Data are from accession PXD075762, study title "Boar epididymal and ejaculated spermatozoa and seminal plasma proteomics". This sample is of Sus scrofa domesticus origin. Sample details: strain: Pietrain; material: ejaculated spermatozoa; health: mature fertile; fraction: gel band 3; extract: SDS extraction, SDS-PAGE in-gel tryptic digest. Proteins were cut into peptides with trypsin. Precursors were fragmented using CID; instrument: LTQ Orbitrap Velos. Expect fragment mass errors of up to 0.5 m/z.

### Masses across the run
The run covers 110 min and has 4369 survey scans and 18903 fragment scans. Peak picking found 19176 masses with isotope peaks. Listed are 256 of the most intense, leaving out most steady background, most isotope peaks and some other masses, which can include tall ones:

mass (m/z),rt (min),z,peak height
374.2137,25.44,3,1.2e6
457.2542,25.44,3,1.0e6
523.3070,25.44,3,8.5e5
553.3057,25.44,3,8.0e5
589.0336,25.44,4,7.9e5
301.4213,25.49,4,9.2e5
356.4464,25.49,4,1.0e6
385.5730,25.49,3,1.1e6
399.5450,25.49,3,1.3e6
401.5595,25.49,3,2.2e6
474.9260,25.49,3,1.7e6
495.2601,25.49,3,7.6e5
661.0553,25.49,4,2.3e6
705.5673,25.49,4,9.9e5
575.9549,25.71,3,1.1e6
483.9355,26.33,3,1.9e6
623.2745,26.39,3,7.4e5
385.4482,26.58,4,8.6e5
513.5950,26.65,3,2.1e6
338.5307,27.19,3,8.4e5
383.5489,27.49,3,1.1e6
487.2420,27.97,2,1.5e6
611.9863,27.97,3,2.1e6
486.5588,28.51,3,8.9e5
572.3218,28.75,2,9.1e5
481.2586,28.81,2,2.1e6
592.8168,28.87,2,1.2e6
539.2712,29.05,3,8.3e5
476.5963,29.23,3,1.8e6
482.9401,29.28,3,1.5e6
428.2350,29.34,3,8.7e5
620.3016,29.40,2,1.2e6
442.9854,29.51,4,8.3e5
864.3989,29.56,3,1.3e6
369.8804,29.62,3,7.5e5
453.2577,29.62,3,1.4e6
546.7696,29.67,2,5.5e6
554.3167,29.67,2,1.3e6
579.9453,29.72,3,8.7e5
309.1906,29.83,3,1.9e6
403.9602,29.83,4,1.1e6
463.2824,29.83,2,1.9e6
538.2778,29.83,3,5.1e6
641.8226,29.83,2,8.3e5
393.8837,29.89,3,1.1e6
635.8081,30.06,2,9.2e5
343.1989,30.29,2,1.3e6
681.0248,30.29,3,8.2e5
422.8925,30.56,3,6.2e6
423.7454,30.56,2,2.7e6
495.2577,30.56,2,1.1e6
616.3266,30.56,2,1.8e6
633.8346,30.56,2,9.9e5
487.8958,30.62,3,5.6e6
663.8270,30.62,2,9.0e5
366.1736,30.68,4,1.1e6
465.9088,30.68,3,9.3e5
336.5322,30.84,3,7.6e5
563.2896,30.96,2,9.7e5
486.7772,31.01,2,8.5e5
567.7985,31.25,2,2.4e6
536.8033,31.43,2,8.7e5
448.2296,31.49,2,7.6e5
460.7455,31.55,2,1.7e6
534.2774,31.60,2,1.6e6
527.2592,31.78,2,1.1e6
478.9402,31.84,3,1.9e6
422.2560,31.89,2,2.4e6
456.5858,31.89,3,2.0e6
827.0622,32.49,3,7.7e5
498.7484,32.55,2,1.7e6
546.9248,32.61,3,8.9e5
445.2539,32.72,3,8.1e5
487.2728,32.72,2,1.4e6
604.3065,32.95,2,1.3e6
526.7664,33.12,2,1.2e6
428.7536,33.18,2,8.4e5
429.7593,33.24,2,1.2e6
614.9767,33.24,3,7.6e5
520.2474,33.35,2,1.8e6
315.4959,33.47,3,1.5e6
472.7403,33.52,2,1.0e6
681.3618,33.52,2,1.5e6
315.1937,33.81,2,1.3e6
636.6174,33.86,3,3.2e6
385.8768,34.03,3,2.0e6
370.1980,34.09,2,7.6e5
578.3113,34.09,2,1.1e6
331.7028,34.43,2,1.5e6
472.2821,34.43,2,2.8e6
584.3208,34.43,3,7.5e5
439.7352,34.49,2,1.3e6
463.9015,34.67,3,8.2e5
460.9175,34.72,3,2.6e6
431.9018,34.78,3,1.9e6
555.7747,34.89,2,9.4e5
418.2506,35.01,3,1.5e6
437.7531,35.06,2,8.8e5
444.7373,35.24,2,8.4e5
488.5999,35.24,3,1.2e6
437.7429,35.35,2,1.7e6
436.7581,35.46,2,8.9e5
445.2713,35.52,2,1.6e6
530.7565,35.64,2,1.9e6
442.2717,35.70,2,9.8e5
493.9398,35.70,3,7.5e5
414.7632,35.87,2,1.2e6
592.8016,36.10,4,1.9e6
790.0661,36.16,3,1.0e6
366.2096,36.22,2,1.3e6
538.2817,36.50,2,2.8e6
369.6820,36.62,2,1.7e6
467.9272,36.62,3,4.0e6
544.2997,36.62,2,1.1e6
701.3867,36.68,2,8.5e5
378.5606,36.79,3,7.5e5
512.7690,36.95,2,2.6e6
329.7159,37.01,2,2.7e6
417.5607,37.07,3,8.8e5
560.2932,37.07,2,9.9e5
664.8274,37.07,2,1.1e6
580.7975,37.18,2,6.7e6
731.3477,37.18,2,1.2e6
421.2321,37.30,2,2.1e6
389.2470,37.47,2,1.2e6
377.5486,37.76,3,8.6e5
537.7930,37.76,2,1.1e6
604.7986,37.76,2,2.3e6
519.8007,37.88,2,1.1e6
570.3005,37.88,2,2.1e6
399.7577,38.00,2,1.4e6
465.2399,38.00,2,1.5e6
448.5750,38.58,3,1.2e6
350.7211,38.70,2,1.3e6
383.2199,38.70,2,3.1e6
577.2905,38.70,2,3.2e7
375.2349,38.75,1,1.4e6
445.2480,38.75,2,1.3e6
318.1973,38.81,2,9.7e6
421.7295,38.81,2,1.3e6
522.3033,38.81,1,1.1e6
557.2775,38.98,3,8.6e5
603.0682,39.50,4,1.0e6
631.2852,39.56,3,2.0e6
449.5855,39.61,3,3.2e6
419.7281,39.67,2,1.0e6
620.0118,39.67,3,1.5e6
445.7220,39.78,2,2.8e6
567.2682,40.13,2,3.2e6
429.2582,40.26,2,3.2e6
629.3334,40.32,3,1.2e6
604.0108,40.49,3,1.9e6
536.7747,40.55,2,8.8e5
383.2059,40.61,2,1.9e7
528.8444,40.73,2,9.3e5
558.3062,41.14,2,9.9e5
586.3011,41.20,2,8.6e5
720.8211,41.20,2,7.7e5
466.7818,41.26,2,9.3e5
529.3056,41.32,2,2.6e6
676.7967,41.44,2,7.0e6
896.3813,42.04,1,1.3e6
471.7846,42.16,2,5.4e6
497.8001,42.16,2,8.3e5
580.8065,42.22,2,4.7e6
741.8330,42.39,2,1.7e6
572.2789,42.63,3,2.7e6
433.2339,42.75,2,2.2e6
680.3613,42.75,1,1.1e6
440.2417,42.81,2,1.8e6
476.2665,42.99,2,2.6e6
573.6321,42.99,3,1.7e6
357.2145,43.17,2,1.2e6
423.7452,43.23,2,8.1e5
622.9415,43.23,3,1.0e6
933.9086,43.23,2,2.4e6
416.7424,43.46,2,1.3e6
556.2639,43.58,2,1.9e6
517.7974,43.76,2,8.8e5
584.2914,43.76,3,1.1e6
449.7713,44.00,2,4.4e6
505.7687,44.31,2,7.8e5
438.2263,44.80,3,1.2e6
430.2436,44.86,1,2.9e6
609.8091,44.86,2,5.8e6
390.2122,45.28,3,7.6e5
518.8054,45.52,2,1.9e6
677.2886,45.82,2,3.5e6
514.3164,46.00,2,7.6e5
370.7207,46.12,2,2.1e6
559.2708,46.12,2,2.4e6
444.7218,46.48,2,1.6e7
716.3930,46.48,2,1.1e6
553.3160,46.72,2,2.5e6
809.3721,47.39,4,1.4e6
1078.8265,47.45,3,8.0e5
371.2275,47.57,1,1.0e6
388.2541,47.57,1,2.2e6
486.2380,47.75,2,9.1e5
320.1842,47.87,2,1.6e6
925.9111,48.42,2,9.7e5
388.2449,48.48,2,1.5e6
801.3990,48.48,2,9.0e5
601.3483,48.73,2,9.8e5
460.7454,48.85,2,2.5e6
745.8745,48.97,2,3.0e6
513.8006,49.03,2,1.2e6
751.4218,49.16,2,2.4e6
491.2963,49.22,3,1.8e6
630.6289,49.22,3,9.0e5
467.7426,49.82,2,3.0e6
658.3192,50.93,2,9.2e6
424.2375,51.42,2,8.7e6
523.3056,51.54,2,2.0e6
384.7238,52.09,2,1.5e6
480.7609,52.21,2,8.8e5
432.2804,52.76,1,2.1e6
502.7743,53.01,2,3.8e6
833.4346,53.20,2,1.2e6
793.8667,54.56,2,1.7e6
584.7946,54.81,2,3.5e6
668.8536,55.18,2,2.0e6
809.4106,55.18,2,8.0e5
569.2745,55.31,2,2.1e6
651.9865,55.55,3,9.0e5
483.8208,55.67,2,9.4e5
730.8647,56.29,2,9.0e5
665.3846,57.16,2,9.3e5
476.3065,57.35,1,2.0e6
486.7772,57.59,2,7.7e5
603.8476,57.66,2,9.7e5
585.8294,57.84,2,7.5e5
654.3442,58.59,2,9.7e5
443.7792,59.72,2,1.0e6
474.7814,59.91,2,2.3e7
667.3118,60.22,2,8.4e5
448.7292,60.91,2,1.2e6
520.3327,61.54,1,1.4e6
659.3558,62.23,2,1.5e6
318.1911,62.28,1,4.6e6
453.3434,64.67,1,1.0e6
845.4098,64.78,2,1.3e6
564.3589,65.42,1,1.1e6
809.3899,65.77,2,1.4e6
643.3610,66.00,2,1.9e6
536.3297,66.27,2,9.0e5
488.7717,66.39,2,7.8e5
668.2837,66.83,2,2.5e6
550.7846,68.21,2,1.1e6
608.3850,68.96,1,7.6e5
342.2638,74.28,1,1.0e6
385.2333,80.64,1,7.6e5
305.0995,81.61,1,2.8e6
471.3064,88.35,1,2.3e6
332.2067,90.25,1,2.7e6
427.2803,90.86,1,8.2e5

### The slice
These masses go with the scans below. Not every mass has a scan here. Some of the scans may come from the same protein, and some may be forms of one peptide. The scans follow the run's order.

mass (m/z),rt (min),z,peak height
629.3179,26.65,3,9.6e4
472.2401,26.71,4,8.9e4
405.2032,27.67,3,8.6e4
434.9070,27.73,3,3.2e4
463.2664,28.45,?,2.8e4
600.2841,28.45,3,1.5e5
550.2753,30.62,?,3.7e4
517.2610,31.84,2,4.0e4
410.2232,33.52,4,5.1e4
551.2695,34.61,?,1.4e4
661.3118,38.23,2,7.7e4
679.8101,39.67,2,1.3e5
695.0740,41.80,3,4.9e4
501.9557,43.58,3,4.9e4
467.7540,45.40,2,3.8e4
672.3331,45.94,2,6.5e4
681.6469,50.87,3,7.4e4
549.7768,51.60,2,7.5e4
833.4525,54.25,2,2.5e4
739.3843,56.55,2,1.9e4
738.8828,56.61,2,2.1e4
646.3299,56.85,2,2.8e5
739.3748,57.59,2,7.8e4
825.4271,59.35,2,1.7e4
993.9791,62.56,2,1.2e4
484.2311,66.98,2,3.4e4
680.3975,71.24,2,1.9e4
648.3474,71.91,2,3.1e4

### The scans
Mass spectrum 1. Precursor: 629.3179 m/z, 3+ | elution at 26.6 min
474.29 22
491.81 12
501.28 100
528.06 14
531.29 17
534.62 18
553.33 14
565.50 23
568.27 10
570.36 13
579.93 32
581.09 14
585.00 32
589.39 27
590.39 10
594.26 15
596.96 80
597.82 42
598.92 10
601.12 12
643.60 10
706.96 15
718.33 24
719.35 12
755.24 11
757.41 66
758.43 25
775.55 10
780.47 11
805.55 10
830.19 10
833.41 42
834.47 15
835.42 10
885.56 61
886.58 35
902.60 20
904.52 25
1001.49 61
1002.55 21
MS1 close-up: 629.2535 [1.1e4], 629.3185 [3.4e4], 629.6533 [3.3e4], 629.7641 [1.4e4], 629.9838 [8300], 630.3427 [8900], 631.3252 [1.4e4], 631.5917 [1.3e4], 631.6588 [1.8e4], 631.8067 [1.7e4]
Matched peaks:
y4	474.29
y5 +D	589.39
y6 +E	718.33
y7 +D	833.41
y8 +A	904.52
y9 +P	1001.49
y9²⁺	501.28
y10²⁺ +K	565.50
b4	531.29
b6 +PE	757.41
b7 +K	885.56
b8²⁺ +P	491.81
b10²⁺ +AD	585.00
b12²⁺ +ED	706.96
y5 13C	590.39
y6 13C	719.35
b6 13C	758.43
y7 13C	834.47
b7 13C	886.58
y9 13C	1002.55
Putative peptide: FLRNPEKPADEDVAER
ID confidence: firm
Not ruled out: none close
From: Dynein regulatory complex subunit 7 (DRC7, F1RF34)

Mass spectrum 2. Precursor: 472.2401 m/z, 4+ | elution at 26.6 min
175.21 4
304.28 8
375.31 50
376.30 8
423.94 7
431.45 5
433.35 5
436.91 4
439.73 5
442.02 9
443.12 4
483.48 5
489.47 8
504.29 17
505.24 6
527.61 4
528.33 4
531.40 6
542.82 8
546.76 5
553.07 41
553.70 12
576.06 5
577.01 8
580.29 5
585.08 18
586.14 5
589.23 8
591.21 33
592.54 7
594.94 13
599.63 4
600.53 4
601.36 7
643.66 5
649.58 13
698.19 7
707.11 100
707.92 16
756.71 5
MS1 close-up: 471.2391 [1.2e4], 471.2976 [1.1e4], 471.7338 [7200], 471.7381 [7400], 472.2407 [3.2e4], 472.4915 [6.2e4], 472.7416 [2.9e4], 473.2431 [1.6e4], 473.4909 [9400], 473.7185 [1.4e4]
The same neutral mass as scan 1, in a different charge state and at about the same time. Shared peaks include scan 1's b4, b10²⁺, b12²⁺ and y5.
Matched peaks:
y1 +R	175.21
y2 +E	304.28
y3 +A	375.31
y5 +DV	589.23
b4	531.40
b9²⁺	527.61
b10²⁺ +D	585.08
b11²⁺ +E	649.58
b12²⁺ +D	707.11
b13²⁺ +V	756.71
y3 13C	376.30
Putative peptide: FLRNPEKPADEDVAER
ID confidence: firm
Not ruled out: none close
From: Dynein regulatory complex subunit 7 (DRC7, F1RF34)

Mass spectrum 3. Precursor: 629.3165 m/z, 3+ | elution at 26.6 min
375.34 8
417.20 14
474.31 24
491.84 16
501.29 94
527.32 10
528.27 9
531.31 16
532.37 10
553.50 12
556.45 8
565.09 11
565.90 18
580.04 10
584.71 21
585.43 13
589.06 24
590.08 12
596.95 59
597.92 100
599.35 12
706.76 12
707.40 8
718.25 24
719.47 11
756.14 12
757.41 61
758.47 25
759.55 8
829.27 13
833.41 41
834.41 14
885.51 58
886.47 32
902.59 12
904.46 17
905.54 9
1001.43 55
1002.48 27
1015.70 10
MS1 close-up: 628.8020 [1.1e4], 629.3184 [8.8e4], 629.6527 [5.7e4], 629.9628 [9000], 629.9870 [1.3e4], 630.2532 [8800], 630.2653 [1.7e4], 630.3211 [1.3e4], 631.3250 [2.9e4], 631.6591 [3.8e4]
The same neutral mass as scan 2, in a different charge state and at about the same time. Recurring here: scan 2's b4, b9²⁺, b10²⁺, b12²⁺ and y3.
Matched peaks:
y3 +AER	375.34
y4 +V	474.31
y6 +ED	718.25
y7 +D	833.41
y8 +A	904.46
y9 +P	1001.43
y9²⁺	501.29
b4	531.31
b6 +PE	757.41
b7 +K	885.51
b8²⁺ +P	491.84
b9²⁺ +A	527.32
b10²⁺ +D	584.71
b12²⁺ +ED	706.76
y10-H2O²⁺	556.45
b3 or y7²⁺	417.20
b6 13C	758.47
y7 13C	834.41
b7 13C	886.47
y8 13C	905.54
y9 13C	1002.48
Putative peptide: FLRNPEKPADEDVAER
ID confidence: firm
Not ruled out: none close
From: Dynein regulatory complex subunit 7 (DRC7, F1RF34)

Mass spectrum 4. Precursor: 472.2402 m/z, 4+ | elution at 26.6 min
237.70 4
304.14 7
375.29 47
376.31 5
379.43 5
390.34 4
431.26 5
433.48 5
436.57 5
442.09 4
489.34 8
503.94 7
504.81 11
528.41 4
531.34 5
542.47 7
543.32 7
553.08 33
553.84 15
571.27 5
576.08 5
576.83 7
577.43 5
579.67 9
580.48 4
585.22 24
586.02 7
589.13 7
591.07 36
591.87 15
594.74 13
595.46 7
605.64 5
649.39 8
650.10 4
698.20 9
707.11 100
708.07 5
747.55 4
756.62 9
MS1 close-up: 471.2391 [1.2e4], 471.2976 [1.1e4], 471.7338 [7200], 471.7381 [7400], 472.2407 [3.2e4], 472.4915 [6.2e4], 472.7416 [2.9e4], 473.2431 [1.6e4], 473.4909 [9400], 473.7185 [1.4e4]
Same neutral mass as scan 1, at another charge and at about the same time. Shared peaks include scan 1's b4, b10²⁺ and b12²⁺.
Matched peaks:
y2 +ER	304.14
y3 +A	375.29
b4	531.34
b10²⁺	585.22
b11²⁺ +E	649.39
b12²⁺ +D	707.11
b13²⁺ +V	756.62
b13³⁺	504.81
b12-H2O²⁺ or b12-NH3²⁺	698.20
y3 13C	376.31
Putative peptide: FLRNPEKPADEDVAER
ID confidence: firm
Not ruled out: none close
From: Dynein regulatory complex subunit 7 (DRC7, F1RF34)

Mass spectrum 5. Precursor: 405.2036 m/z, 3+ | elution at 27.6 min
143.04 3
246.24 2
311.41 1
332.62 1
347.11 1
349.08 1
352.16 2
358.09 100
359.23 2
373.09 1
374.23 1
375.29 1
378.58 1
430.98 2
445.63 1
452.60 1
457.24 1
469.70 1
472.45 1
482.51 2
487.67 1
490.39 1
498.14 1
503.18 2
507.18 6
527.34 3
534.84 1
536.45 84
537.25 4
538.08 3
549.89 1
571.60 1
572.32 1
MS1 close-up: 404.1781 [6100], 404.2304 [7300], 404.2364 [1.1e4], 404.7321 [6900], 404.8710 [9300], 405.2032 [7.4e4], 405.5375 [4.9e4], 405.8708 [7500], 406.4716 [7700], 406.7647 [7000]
Matched peaks:
y9²⁺	536.45
y9³⁺	358.09
b2 +AA	143.04
y9-H2O²⁺	527.34
Putative peptide: AAPLHSFDEAR
ID confidence: firm
Not ruled out: none close
From: IQ motif containing H (A0A8D1SMR2)

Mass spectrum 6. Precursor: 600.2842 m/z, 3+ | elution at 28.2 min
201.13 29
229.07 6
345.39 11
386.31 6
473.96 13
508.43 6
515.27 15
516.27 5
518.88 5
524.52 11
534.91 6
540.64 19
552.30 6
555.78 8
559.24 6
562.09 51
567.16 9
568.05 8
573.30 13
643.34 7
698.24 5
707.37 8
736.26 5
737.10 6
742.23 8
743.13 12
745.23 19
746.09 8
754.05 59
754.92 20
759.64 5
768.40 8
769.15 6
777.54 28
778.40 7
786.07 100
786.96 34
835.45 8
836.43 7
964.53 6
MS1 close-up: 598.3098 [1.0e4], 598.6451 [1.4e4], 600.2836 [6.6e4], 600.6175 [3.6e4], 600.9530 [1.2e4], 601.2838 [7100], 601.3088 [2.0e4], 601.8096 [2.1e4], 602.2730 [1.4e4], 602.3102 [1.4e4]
Matched peaks:
y5	707.37
y7 +QE	964.53
y11²⁺	742.23
y12²⁺ +S	786.07
y12³⁺	524.52
y13³⁺ +L	562.09
b2 +DL	229.07
b5 +SSR	559.24
b7 +FE	835.45
a2	201.13
Putative peptide: DLSSRFEQEQEM(ox)KR
ID confidence: good
Not ruled out: none close
From: Dynein regulatory complex subunit 7 (DRC7, F1RF34)

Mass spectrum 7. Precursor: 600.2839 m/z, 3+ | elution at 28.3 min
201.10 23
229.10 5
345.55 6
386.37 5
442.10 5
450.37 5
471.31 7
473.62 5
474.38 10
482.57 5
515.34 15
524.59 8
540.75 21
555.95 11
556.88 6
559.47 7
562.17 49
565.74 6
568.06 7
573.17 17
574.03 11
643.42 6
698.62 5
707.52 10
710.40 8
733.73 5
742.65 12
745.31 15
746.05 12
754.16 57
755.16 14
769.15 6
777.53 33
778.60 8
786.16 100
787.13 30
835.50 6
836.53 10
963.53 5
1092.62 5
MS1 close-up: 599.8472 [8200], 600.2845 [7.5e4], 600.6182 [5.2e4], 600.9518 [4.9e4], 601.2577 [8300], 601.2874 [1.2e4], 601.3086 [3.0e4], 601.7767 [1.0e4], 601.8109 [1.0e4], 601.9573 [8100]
The same precursor as scan 6 and at about the same time. Recurring here: that scan's b2, b5, b7, y5, y11²⁺, y12²⁺, y12³⁺ and y13³⁺.
Matched peaks:
y3 +M(ox)KR	450.37
y5 +QE	707.52
y6 +E	836.53
y11²⁺	742.65
y12²⁺ +S	786.16
y12³⁺	524.59
y13³⁺ +L	562.17
b2 +DL	229.10
b5 +SSR	559.47
b7 +FE	835.50
b8 +Q	963.53
b8²⁺	482.57
b9 +E	1092.62
a2	201.10
Putative peptide: DLSSRFEQEQEM(ox)KR
ID confidence: firm
Not ruled out: none close
From: Dynein regulatory complex subunit 7 (DRC7, F1RF34)

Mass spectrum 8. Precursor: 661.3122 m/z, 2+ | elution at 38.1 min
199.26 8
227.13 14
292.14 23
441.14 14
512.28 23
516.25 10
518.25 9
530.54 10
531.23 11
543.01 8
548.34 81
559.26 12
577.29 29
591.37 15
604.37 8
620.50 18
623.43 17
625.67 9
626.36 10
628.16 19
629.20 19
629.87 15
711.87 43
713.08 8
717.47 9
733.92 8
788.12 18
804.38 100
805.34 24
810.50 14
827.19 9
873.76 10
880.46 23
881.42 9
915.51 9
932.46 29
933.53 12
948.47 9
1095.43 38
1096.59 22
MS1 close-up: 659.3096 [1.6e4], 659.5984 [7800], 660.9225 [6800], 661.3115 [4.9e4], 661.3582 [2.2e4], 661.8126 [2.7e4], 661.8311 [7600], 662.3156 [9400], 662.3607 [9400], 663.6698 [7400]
Matched peaks:
y3 +M(ox)M(ox)K	441.14
y4 +A	512.28
y6 +YE	804.38
y7 +Q	932.46
y8 +Y	1095.43
y8²⁺	548.34
b2 +LL	227.13
b4 +YQ	518.25
b6 +YE	810.50
a2	199.26
y6 13C	805.34
y7 13C	933.53
y8 13C	1096.59
Putative peptide: LLYQYEAM(ox)M(ox)K
ID confidence: firm
Not ruled out: none close
From: Dynein regulatory complex subunit 7 (DRC7, F1RF34)

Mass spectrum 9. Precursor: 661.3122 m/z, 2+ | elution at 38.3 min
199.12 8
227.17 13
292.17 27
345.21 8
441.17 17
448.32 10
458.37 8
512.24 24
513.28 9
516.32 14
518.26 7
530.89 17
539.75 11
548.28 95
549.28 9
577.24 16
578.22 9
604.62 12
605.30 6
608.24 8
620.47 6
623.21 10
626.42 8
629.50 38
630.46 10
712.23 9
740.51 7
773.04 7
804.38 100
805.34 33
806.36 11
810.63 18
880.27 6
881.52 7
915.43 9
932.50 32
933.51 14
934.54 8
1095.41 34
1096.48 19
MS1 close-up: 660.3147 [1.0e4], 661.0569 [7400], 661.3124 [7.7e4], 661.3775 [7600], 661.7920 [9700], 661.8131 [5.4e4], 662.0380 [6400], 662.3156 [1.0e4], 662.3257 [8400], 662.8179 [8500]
The same precursor as scan 8 and at about the same time. The peaks in common include that scan's b2, b4, y3, y4, y6, y7, y8 and y8²⁺.
Matched peaks:
y3 +M(ox)M(ox)K	441.17
y4 +A	512.24
y6 +YE	804.38
y7 +Q	932.50
y8 +Y	1095.41
y8²⁺	548.28
b2 +LL	227.17
b4 +YQ	518.26
b7 +YEA	881.52
y5-H2O	623.21
y7-NH3	915.43
a2	199.12
y4 13C	513.28
y6 13C	805.34
y7 13C	933.51
y8 13C	1096.48
Putative peptide: LLYQYEAM(ox)M(ox)K
ID confidence: firm
Not ruled out: none close
From: Dynein regulatory complex subunit 7 (DRC7, F1RF34)

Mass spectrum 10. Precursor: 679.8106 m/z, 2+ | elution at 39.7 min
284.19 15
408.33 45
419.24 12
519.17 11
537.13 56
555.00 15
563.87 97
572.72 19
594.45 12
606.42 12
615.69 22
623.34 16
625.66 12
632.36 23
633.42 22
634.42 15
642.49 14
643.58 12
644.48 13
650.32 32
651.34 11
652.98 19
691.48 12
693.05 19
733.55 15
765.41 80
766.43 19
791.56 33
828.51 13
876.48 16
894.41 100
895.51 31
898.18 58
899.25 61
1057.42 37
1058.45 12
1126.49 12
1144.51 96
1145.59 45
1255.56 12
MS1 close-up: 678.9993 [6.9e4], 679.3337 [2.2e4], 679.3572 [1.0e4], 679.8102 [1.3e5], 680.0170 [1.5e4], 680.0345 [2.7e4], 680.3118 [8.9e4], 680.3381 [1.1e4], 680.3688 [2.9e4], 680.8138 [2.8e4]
Matched peaks:
y3 +C(cam)TK	408.33
y4 +E	537.13
y5 +L	650.32
y6 +D	765.41
y7 +E	894.41
y8 +Y	1057.42
y9 +S	1144.51
y9²⁺	572.72
y10²⁺ +T	623.34
y4-H2O	519.17
y5-H2O	632.36
y7-H2O	876.48
y9-H2O	1126.49
b3-H2O	284.19
y5 13C	651.34
y6 13C	766.43
y7 13C	895.51
y8 13C	1058.45
y9 13C	1145.59
Putative peptide: LTSYEDLEC(cam)TK
ID confidence: firm
Not ruled out: none close
From: Dynein regulatory complex subunit 7 (DRC7, F1RF34)

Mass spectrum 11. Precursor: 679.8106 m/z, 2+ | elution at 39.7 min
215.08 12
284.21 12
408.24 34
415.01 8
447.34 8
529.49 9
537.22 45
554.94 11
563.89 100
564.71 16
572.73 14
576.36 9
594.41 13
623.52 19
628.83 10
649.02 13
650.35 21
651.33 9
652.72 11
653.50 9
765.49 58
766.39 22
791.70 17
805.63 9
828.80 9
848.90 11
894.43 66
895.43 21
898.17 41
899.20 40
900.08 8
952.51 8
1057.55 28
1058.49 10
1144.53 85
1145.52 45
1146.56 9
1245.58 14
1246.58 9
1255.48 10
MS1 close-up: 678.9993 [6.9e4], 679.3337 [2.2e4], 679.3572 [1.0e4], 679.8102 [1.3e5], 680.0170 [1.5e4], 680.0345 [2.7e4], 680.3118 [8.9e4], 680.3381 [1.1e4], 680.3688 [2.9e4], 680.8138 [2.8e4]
The same precursor as scan 10 and at about the same time. Shared peaks include scan 10's y4, y5, y6, y7, y8, y9, y9²⁺ and y10²⁺.
Matched peaks:
y3 +C(cam)TK	408.24
y4 +E	537.22
y5 +L	650.35
y6 +D	765.49
y7 +E	894.43
y8 +Y	1057.55
y8²⁺	529.49
y9 +S	1144.53
y9²⁺	572.73
y10 +T	1245.58
y10²⁺	623.52
b2 +LT	215.08
b5 +SYE	594.41
y9-H2O²⁺	563.89
b3-H2O	284.21
b4-H2O	447.34
b5-H2O	576.36
y5 13C	651.33
y6 13C	766.39
y7 13C	895.43
y8 13C	1058.49
y9 13C	1145.52
y10 13C	1246.58
Putative peptide: LTSYEDLEC(cam)TK
ID confidence: firm
Not ruled out: none close
From: Dynein regulatory complex subunit 7 (DRC7, F1RF34)

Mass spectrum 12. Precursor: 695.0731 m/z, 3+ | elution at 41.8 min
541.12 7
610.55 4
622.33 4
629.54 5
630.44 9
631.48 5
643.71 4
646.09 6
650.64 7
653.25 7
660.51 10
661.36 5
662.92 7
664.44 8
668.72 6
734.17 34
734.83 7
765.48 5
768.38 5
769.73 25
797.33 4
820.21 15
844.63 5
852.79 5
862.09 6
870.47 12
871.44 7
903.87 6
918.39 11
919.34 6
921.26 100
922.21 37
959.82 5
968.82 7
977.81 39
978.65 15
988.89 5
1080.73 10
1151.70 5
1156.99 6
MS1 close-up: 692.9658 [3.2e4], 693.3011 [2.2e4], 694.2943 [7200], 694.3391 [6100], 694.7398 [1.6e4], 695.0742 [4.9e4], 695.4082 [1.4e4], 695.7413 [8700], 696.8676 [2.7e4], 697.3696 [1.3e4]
Matched peaks:
y9	1080.73
y10 +A	1151.70
y13²⁺ +PFA	734.17
y14²⁺ +A	769.73
y15²⁺ +T	820.21
y16²⁺ +T	870.47
y17²⁺ +T	921.26
y18²⁺ +I	977.81
b17²⁺	918.39
Putative peptide: KITTTAPFAAPQRPQLITK via the M+1 peak
ID confidence: firm
Not ruled out: none close
From: IQ motif containing H (A0A8D1SMR2)

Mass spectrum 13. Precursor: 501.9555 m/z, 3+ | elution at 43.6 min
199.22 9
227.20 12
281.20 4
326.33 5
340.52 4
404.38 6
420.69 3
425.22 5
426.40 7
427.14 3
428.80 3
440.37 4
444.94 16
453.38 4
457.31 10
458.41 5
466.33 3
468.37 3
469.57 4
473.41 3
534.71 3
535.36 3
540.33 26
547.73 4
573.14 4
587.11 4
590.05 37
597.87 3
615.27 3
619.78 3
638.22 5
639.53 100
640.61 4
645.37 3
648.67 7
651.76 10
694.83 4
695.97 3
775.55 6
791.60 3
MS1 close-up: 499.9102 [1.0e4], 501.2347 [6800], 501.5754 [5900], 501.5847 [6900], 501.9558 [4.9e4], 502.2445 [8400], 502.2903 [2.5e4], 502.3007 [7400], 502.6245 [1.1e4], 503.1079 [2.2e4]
Matched peaks:
y8²⁺	453.38
y10²⁺ +SS	540.33
y11²⁺ +V	590.05
y12²⁺ +V	639.53
b2 +LL	227.20
b3 +V	326.33
b4 +V	425.22
a2	199.22
Putative peptide: LLVVSSKPYLGDGR
ID confidence: firm
Not ruled out: none close
From: Maestro heat like repeat family member 1 (A0A4X1UPW3)

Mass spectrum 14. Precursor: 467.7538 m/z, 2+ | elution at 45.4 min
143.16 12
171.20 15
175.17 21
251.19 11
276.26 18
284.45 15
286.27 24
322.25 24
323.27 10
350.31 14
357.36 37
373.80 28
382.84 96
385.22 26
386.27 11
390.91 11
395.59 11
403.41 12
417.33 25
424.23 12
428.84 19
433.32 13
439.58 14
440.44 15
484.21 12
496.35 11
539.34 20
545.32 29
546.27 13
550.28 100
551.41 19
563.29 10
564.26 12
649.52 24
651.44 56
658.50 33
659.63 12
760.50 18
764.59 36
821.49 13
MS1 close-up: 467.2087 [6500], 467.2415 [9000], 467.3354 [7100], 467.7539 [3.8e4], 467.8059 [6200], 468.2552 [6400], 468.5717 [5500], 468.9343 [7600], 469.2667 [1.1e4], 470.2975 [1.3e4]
Matched peaks:
y1 +R	175.17
y2 +F	322.25
y4 +VE	550.28
y5 +V	649.52
y6 +D	764.59
y6²⁺	382.84
y7 +G	821.49
b2 +LG	171.20
b3 +D	286.27
b4 +V	385.22
b5 +V	484.21
b7 +EF	760.50
y3-H2O	433.32
a2	143.16
y4 13C	551.41
Putative peptide: LGDVVEFR
ID confidence: firm
Not ruled out: none close
From: cytochrome-b5 reductase (A0A8D0WV32)

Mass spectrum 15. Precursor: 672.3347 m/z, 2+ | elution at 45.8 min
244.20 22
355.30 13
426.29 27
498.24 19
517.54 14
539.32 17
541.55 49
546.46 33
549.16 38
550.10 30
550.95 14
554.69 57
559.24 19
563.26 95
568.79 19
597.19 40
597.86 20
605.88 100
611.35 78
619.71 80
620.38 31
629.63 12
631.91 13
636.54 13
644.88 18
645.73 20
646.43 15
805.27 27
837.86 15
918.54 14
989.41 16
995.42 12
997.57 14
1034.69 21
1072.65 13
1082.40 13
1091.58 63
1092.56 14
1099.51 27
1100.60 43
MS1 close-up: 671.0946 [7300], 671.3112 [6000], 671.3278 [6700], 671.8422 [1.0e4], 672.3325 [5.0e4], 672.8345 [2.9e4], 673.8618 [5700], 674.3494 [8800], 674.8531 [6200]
Matched peaks:
y7	805.27
y8 +I	918.54
y9 +A	989.41
y10²⁺ +Q	559.24
b3 +LIQ	355.30
b4 +A	426.29
b5 +I	539.32
b9	1034.69
b10 +G	1091.58
b10²⁺	546.46
y10-H2O	1099.51
b10 13C	1092.56
Putative peptide: LIQAIDHNEGFS
ID confidence: firm
Not ruled out: none close
From: Probable E3 ubiquitin-protein ligase HERC4 (HERC4, A0A4X1TRM7)

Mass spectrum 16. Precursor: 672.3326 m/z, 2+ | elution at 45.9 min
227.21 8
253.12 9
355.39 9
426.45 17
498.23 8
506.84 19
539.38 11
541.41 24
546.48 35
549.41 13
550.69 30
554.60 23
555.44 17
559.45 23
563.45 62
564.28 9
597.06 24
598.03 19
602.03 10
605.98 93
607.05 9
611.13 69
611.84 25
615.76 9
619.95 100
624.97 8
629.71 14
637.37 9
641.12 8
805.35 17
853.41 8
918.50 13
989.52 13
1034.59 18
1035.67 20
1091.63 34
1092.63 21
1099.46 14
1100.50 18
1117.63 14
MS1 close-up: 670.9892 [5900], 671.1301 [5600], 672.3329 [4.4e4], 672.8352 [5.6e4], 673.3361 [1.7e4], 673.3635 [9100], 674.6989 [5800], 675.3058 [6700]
The same precursor as scan 15 and at about the same time. Shared peaks include that scan's b5, b9, b10, b10²⁺, y7, y8, y9 and y10²⁺.
Matched peaks:
y2 +FS	253.12
y7	805.35
y8 +I	918.50
y9 +A	989.52
y10 +Q	1117.63
y10²⁺	559.45
y11²⁺ +I	615.76
b2 +LI	227.21
b3 +Q	355.39
b4 +A	426.45
b5 +I	539.38
b9	1034.59
b10 +G	1091.63
b10²⁺	546.48
b11²⁺ +F	619.95
y10-H2O	1099.46
y10-NH3	1100.50
b6-NH3	637.37
b10 13C	1092.63
Putative peptide: LIQAIDHNEGFS
ID confidence: firm
Not ruled out: none close
From: Probable E3 ubiquitin-protein ligase HERC4 (HERC4, A0A4X1TRM7)

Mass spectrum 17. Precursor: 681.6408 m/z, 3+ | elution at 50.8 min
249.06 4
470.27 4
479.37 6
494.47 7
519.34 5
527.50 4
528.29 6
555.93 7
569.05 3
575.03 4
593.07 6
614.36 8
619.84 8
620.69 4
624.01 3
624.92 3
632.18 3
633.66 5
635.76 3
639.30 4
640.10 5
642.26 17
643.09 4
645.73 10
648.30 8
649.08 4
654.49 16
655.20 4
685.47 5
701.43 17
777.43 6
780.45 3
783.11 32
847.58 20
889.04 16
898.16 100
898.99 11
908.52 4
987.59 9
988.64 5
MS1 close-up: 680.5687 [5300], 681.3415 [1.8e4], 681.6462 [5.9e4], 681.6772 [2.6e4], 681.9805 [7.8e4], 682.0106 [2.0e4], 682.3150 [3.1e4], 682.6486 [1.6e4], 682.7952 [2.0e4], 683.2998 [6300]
Matched peaks:
y5	685.47
y8²⁺ +RPD	527.50
y9²⁺ +G	555.93
y10²⁺ +Q	619.84
y11²⁺ +Y	701.43
y12²⁺ +Y	783.11
y13²⁺ +E	847.58
y14²⁺ +T	898.16
y15³⁺ +M(ox)	648.30
b2 +TM(ox)	249.06
b4 +TE	479.37
b5 +Y	642.26
y14-H2O²⁺	889.04
b5 13C	643.09
Putative peptide: TM(ox)TEYYQGRPDFLSYR
ID confidence: good
Not ruled out: none close
From: Dynein regulatory complex subunit 7 (DRC7, F1RF34)

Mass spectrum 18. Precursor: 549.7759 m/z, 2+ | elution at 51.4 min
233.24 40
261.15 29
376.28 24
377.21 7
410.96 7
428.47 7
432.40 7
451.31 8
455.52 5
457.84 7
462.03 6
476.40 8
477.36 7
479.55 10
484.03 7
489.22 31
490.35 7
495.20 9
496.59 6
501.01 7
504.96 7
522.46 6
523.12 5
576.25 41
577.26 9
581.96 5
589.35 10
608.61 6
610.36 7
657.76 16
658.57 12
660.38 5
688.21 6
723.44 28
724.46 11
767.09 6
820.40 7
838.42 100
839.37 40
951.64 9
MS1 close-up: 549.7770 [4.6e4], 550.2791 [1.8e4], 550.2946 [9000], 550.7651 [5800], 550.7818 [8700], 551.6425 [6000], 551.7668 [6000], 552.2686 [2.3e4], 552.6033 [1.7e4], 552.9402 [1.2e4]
Matched peaks:
y4	432.40
y5 +G	489.22
y6 +S	576.25
y7 +F	723.44
y8 +D	838.42
y9 +L	951.64
y9²⁺	476.40
b2 +FL	261.15
b3 +D	376.28
b4 +F	523.12
b5 +S	610.36
y8-H2O	820.40
a2	233.24
a4	495.20
b3 13C	377.21
y5 13C	490.35
y6 13C	577.26
y7 13C	724.46
y8 13C	839.37
Putative peptide: FLDFSGPSTK
ID confidence: firm
Not ruled out: none close
From: HEAT repeat containing 4 (A0A4X1TKP3)

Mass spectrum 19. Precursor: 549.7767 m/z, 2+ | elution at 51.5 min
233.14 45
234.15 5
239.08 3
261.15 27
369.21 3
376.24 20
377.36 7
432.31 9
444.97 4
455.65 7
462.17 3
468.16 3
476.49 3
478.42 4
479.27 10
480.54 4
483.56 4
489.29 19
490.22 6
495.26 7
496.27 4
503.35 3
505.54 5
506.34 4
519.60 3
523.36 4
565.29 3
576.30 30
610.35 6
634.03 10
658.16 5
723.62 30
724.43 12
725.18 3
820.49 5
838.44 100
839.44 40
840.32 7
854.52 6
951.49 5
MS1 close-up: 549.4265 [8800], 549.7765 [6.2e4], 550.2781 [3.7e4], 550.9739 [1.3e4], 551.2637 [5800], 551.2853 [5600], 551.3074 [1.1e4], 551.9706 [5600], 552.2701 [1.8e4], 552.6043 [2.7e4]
The same precursor as scan 18 and at about the same time. Shared peaks include scan 18's b4, b5, y4, y5, y6, y7, y8 and y9.
Matched peaks:
y4	432.31
y5 +G	489.29
y6 +S	576.30
y7 +F	723.62
y8 +D	838.44
y9 +L	951.49
b2 +FL	261.15
b3 +D	376.24
b4 +F	523.36
b5 +S	610.35
y8-H2O	820.49
a2	233.14
a4	495.26
b3 13C	377.36
y5 13C	490.22
y7 13C	724.43
y8 13C	839.44
Putative peptide: FLDFSGPSTK
ID confidence: firm
Not ruled out: none close
From: HEAT repeat containing 4 (A0A4X1TKP3)

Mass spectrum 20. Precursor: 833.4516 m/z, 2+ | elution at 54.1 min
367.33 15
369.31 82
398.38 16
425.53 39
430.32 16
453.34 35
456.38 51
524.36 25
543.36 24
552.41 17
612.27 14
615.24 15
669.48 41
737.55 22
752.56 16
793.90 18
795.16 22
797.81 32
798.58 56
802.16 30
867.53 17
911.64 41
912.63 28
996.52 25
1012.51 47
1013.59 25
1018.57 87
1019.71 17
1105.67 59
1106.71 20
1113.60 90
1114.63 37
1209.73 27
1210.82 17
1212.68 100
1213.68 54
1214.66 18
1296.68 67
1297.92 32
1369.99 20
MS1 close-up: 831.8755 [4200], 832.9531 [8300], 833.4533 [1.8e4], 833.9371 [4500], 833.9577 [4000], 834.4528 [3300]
Matched peaks: none made
Putative peptide: not identified

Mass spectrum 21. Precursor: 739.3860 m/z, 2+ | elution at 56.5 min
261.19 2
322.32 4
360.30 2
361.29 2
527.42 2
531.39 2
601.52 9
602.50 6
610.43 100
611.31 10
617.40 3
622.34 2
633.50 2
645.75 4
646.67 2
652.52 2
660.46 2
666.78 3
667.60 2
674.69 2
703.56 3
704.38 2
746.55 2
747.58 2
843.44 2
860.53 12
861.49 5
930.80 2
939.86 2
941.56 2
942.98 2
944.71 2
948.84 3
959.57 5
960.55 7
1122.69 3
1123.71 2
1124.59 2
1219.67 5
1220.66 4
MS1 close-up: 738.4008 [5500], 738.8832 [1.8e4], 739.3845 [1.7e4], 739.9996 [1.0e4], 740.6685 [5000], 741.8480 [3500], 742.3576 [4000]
Matched peaks:
y3 +VSR	361.29
y5 +GL	531.39
y7 +TN	746.55
y8 +N	860.53
y9 +V	959.57
y10 +Y	1122.69
y11 +P	1219.67
y11²⁺	610.43
b5	617.40
y9-H2O	941.56
y11-H2O²⁺	601.52
y8 13C	861.49
y10 13C	1123.71
y11 13C	1220.66
Putative peptide: WAPYVNTNGLVSR via the M+1 peak
ID confidence: firm
Not ruled out: none close
From: Dynein regulatory complex subunit 7 (DRC7, F1RF34)

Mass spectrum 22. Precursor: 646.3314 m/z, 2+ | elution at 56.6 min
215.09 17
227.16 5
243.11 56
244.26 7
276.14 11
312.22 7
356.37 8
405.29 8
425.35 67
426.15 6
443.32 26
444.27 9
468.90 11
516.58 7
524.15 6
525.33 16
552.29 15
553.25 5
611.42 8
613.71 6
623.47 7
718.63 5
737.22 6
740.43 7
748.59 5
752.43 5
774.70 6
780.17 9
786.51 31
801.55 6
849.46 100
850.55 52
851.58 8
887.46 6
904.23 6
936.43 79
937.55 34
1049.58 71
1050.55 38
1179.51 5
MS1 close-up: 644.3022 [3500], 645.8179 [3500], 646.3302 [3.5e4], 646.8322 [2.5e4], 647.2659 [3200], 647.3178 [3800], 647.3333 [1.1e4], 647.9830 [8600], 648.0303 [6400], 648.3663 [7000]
Matched peaks:
y2 +TR	276.14
y3 +E	405.29
y4 +F	552.29
y5 +A	623.47
y5²⁺	312.22
y6 +E	752.43
y7 +P	849.46
y8 +S	936.43
y8²⁺	468.90
y9 +I	1049.58
y9²⁺	525.33
b2 +IE	243.11
b3 +I	356.37
b4 +S	443.32
b7 +PEA	740.43
b8 +F	887.46
a2	215.09
y7²⁺ or b4-H2O	425.35
b4 13C	444.27
y4 13C	553.25
y7 13C	850.55
y8 13C	937.55
y9 13C	1050.55
Putative peptide: IEISPEAFETR
ID confidence: firm
Not ruled out: none close
From: Dynein regulatory complex subunit 7 (DRC7, F1RF34)

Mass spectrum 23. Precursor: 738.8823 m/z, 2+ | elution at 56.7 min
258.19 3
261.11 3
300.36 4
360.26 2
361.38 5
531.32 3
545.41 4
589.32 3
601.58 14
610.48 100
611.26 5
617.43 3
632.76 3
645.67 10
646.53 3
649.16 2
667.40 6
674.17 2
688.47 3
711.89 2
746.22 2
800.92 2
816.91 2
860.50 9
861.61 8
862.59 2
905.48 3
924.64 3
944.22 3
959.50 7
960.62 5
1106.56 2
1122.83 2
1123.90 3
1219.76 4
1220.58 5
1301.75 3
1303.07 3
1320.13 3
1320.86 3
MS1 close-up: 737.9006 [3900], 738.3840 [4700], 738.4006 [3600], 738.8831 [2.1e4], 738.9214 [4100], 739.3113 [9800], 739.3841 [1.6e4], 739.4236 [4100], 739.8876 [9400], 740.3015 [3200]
Matched peaks:
y3 +VSR	361.38
y5 +GL	531.32
y6 +N	645.67
y8 +NT	860.50
y9 +V	959.50
y10 +Y	1122.83
y11 +P	1219.76
y11²⁺	610.48
b2 +WA	258.19
b5 +PYV	617.43
y11-H2O²⁺	601.58
a5	589.32
y6 13C	646.53
y9 13C	960.62
Putative peptide: WAPYVNTNGLVSR
ID confidence: firm
Not ruled out: none close
From: Dynein regulatory complex subunit 7 (DRC7, F1RF34)

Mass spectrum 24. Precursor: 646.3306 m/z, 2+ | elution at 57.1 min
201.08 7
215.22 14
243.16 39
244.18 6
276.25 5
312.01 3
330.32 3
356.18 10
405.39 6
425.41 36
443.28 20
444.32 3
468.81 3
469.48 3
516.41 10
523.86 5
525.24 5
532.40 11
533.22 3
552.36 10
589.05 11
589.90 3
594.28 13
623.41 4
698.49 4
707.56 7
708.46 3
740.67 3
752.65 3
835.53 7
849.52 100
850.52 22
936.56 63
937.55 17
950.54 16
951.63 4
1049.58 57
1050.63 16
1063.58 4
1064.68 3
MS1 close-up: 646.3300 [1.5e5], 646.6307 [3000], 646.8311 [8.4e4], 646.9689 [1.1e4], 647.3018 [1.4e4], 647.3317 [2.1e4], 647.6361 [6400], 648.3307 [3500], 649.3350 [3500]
Same precursor as scan 22 and at about the same time. Shared peaks include scan 22's y3, y4, y5, y7, y8, y8²⁺, y9 and y9²⁺.
Matched peaks:
y2 +TR	276.25
y3 +E	405.39
y4 +F	552.36
y5 +A	623.41
y7 +PE	849.52
y8 +S	936.56
y8²⁺	468.81
y9 +I	1049.58
y9²⁺	525.24
b2 +IE	243.16
b3 +I	356.18
b4 +S	443.28
y9-H2O²⁺	516.41
a2	215.22
y7²⁺ or b4-H2O	425.41
b4 13C	444.32
y7 13C	850.52
y8 13C	937.55
y9 13C	1050.63
Putative peptide: IEISPEAFETR
ID confidence: firm
Not ruled out: none close
From: Dynein regulatory complex subunit 7 (DRC7, F1RF34)

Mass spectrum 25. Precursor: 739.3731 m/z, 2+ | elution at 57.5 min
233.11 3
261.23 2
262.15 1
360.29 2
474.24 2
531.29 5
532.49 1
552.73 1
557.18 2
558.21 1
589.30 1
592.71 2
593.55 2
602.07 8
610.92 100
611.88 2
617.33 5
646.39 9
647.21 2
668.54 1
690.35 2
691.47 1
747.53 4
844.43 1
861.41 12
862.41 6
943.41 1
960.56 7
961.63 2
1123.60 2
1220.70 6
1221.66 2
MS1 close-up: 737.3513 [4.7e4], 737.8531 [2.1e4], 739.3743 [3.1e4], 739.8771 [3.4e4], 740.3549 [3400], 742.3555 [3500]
Against scan 23, the neutral mass is about 0.98 Da heavier. The peaks in common include scan 23's b5, y5 and y11²⁺.
Matched peaks:
y5	531.29
y6 +N(deam)	646.39
y7 +T	747.53
y8 +N	861.41
y9 +V	960.56
y11 +PY	1220.70
y11²⁺	610.92
b5	617.33
y11-H2O²⁺	602.07
y6 13C	647.21
y8 13C	862.41
y9 13C	961.63
y11 13C	1221.66
Putative peptide: WAPYVNTN(deam)GLVSR
ID confidence: good
Not ruled out: none close
From: Dynein regulatory complex subunit 7 (DRC7, F1RF34)

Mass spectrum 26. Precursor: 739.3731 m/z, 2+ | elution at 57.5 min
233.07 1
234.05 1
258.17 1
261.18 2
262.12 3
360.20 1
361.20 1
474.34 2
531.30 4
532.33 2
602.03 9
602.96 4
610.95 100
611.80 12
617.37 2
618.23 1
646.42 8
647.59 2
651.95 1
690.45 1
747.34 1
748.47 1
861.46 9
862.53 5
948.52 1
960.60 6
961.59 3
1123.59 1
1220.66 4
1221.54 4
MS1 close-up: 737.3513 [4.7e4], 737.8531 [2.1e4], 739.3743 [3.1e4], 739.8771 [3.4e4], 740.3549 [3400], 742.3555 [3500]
Same precursor as scan 25 and at about the same time. Shared peaks include that scan's b5, y5, y6, y8, y9, y11 and y11²⁺.
Matched peaks:
y2 +SR	262.12
y4 +LV	474.34
y5 +G	531.30
y6 +N(deam)	646.42
y8 +NT	861.46
y9 +V	960.60
y11 +PY	1220.66
y11²⁺	610.95
b2 +WA	258.17
b5 +PYV	617.37
y11-H2O²⁺	602.03
y5 13C	532.33
y6 13C	647.59
y8 13C	862.53
y9 13C	961.59
Putative peptide: WAPYVNTN(deam)GLVSR
ID confidence: good
Not ruled out: none close
From: Dynein regulatory complex subunit 7 (DRC7, F1RF34)

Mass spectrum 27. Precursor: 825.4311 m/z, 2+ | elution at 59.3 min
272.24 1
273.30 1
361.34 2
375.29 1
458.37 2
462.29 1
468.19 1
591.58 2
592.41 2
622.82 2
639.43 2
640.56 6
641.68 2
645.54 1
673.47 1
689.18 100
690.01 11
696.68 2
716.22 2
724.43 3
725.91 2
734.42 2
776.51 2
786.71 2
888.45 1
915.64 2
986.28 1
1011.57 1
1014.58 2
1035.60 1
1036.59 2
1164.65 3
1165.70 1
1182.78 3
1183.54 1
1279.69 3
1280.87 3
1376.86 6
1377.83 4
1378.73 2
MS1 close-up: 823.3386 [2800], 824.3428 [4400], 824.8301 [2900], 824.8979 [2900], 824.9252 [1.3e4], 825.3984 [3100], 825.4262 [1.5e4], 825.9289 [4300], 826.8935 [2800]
Matched peaks:
y2 +PR	272.24
y3 +W	458.37
y6 +GSA	673.47
y9 +VEL	1014.58
y11 +PA	1182.78
y12 +P	1279.69
y12²⁺	640.56
y13 +P	1376.86
y13²⁺	689.18
y14²⁺ +A	724.43
b9	734.42
y11-H2O	1164.65
y12 13C	1280.87
Putative peptide: GSGAPPPAVELGSAWPR via the M+1 peak
ID confidence: firm
Not ruled out: none close
From: DUF4795 domain-containing protein (A0A8D0PKK2)

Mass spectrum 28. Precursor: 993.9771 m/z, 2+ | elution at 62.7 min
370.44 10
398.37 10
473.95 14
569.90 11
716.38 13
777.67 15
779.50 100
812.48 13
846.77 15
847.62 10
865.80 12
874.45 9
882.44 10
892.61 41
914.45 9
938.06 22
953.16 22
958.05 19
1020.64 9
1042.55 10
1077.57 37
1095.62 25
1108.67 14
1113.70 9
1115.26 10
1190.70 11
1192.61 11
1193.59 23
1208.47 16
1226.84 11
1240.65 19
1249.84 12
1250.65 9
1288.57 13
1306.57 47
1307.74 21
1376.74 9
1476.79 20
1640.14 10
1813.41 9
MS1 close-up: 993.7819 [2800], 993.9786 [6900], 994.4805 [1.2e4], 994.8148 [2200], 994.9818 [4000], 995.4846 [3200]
Matched peaks:
y8	779.50
y9 +L	892.61
y10 +Q	1020.64
y11 +G	1077.57
y12 +N(deam)	1192.61
y13 +G	1249.84
y14 +G	1306.57
y16 +GL	1476.79
y17²⁺ +F	812.48
b11	1095.62
b12 +L	1208.47
y9-H2O	874.45
y14-H2O	1288.57
b8-H2O	777.67
b12-H2O	1190.70
a9	882.44
y13 13C	1250.65
y14 13C	1307.74
Putative peptide: IYSFGLGGN(deam)GQLGTGSTSNR
ID confidence: good
Not ruled out: none close
From: Probable E3 ubiquitin-protein ligase HERC4 (HERC4, A0A4X1TRM7)

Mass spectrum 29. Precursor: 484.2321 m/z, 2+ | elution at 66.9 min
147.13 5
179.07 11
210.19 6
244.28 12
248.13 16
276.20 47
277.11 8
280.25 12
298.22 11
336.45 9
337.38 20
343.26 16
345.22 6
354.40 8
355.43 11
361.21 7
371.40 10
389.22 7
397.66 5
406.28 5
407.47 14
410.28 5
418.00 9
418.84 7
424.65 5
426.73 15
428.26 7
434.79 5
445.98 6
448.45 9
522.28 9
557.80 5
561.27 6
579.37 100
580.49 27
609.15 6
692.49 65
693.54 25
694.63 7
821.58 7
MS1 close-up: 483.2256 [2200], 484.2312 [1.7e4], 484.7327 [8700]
Matched peaks:
y1 +K	147.13
y3 +FL	407.47
y4 +D	522.28
y5 +G	579.37
y6 +I	692.49
y7²⁺ +C(cam)	426.73
b2 +N(deam)C(cam)	276.20
b3 +I	389.22
b5 +GD	561.27
y7-H2O²⁺	418.00
b4-H2O	428.26
a2	248.13
a3	361.21
y5 13C	580.49
y6 13C	693.54
Putative peptide: N(deam)C(cam)IGDFLK
ID confidence: firm
Not ruled out: none close
From: Cullin-associated and neddylation-dissociated 1 (CAND1, A0A0B8RT59)

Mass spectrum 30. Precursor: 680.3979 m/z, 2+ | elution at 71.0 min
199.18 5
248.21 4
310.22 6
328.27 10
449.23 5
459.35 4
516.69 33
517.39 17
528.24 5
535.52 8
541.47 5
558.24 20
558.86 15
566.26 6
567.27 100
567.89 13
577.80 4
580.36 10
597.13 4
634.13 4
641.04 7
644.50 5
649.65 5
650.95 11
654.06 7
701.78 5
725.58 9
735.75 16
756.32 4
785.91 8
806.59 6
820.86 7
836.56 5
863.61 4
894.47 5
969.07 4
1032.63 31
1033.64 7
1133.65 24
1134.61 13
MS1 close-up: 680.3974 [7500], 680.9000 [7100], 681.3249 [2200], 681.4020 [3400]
Matched peaks:
y2 +TK	248.21
y7	806.59
y9 +PE	1032.63
y9²⁺	516.69
y10 +T	1133.65
y10²⁺	567.27
b3 +IIT	328.27
y8-H2O²⁺	459.35
b3-H2O	310.22
a2	199.18
y9 13C	1033.64
y10 13C	1134.61
Putative peptide: IITPEAINIFTK
ID confidence: good
Not ruled out: none close
From: IQ motif containing H (A0A8D1SMR2)

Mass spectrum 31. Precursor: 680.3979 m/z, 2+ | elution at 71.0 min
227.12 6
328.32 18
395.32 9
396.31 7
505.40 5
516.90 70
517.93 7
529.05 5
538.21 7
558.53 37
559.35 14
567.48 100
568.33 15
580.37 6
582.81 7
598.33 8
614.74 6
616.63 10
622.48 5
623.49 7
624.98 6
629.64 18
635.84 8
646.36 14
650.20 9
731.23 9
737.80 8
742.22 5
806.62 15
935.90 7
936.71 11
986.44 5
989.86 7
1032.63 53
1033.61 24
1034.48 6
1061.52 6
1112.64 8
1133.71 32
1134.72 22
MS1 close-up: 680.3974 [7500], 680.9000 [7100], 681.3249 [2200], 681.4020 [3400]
Same precursor as scan 30 and at about the same time. The peaks in common include scan 30's b3, y7, y9, y9²⁺, y10 and y10²⁺.
Matched peaks:
y3 +FTK	395.32
y5 +NI	622.48
y7 +AI	806.62
y9 +PE	1032.63
y9²⁺	516.90
y10 +T	1133.71
y10²⁺	567.48
b2 +II	227.12
b3 +T	328.32
b10	1112.64
y10-H2O²⁺	558.53
y9 13C	1033.61
y10 13C	1134.72
Putative peptide: IITPEAINIFTK
ID confidence: firm
Not ruled out: none close
From: IQ motif containing H (A0A8D1SMR2)

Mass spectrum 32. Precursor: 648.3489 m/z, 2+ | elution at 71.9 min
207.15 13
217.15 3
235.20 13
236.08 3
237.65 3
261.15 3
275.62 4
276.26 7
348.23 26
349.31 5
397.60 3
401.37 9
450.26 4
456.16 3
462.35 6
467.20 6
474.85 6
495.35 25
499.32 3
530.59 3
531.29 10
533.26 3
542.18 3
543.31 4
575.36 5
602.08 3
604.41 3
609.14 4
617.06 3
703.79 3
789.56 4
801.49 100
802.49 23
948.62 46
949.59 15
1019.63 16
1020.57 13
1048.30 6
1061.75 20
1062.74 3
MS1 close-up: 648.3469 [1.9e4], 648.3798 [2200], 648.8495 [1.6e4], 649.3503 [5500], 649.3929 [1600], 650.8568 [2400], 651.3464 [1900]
Matched peaks:
y4	462.35
y7 +PLE	801.49
y7²⁺	401.37
y8 +F	948.62
y8²⁺	474.85
y9 +I	1061.75
y9²⁺	531.29
b2 +SF	235.20
b3 +I	348.23
b4 +F	495.35
b2-H2O	217.15
a2	207.15
y7 13C	802.49
y8 13C	949.59
y9 13C	1062.74
Putative peptide: SFIFPLESEVK
ID confidence: good
Not ruled out: none close
From: IQ motif containing H (A0A8D1SMR2)

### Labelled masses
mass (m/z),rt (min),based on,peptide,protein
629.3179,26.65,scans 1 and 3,FLRNPEKPADEDVAER,DRC7
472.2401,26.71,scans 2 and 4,FLRNPEKPADEDVAER,DRC7
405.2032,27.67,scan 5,AAPLHSFDEAR,IQ motif containing H (A0A8D1SMR2)
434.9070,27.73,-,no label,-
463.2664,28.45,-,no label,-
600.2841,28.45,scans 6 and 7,DLSSRFEQEQEM(ox)KR,DRC7
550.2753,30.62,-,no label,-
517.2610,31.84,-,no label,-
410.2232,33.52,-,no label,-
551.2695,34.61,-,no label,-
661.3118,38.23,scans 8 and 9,LLYQYEAM(ox)M(ox)K,DRC7
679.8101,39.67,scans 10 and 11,LTSYEDLEC(cam)TK,DRC7
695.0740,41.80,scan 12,KITTTAPFAAPQRPQLITK via the M+1 peak,IQ motif containing H (A0A8D1SMR2)
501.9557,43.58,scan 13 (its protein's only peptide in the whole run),LLVVSSKPYLGDGR,Maestro heat like repeat family member 1 (A0A4X1UPW3) (rests on one peptide)
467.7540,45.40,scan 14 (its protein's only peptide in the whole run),LGDVVEFR,cytochrome-b5 reductase (A0A8D0WV32) (rests on one peptide)
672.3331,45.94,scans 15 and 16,LIQAIDHNEGFS,HERC4
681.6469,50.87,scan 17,TM(ox)TEYYQGRPDFLSYR,DRC7
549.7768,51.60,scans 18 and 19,FLDFSGPSTK,HEAT repeat containing 4 (A0A4X1TKP3)
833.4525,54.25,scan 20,no label,-
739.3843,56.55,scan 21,WAPYVNTNGLVSR via the M+1 peak,DRC7
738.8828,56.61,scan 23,WAPYVNTNGLVSR,DRC7
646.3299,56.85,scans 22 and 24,IEISPEAFETR,DRC7
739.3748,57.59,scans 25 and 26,WAPYVNTN(deam)GLVSR,DRC7
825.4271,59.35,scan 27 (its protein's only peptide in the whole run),GSGAPPPAVELGSAWPR via the M+1 peak,DUF4795 domain-containing protein (A0A8D0PKK2) (rests on one peptide)
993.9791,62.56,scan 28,IYSFGLGGN(deam)GQLGTGSTSNR,HERC4
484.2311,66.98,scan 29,N(deam)C(cam)IGDFLK,CAND1
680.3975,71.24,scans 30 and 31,IITPEAINIFTK,IQ motif containing H (A0A8D1SMR2)
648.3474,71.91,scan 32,SFIFPLESEVK,IQ motif containing H (A0A8D1SMR2)

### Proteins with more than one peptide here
- Scans 1, 2, 3, 4, 6, 7, 8, 9, 10, 11, 17, 21, 22, 23, 24, 25 and 26: 7 peptides of Dynein regulatory complex subunit 7 (DRC7, F1RF34). These scans cover residues 251-264, 422-432, 450-473, 548-563, 593-608 and 669-678 of its 875 residues.
- Scans 5, 12, 30, 31 and 32: 4 peptides of IQ motif containing H (A0A8D1SMR2). These scans cover residues 99-109, 196-225 and 534-545 of its 1031 residues.
- Scans 15, 16 and 28: 2 peptides of Probable E3 ubiquitin-protein ligase HERC4 (HERC4, A0A4X1TRM7). These scans cover residues 346-365 and 1074-1085 of its 1087 residues.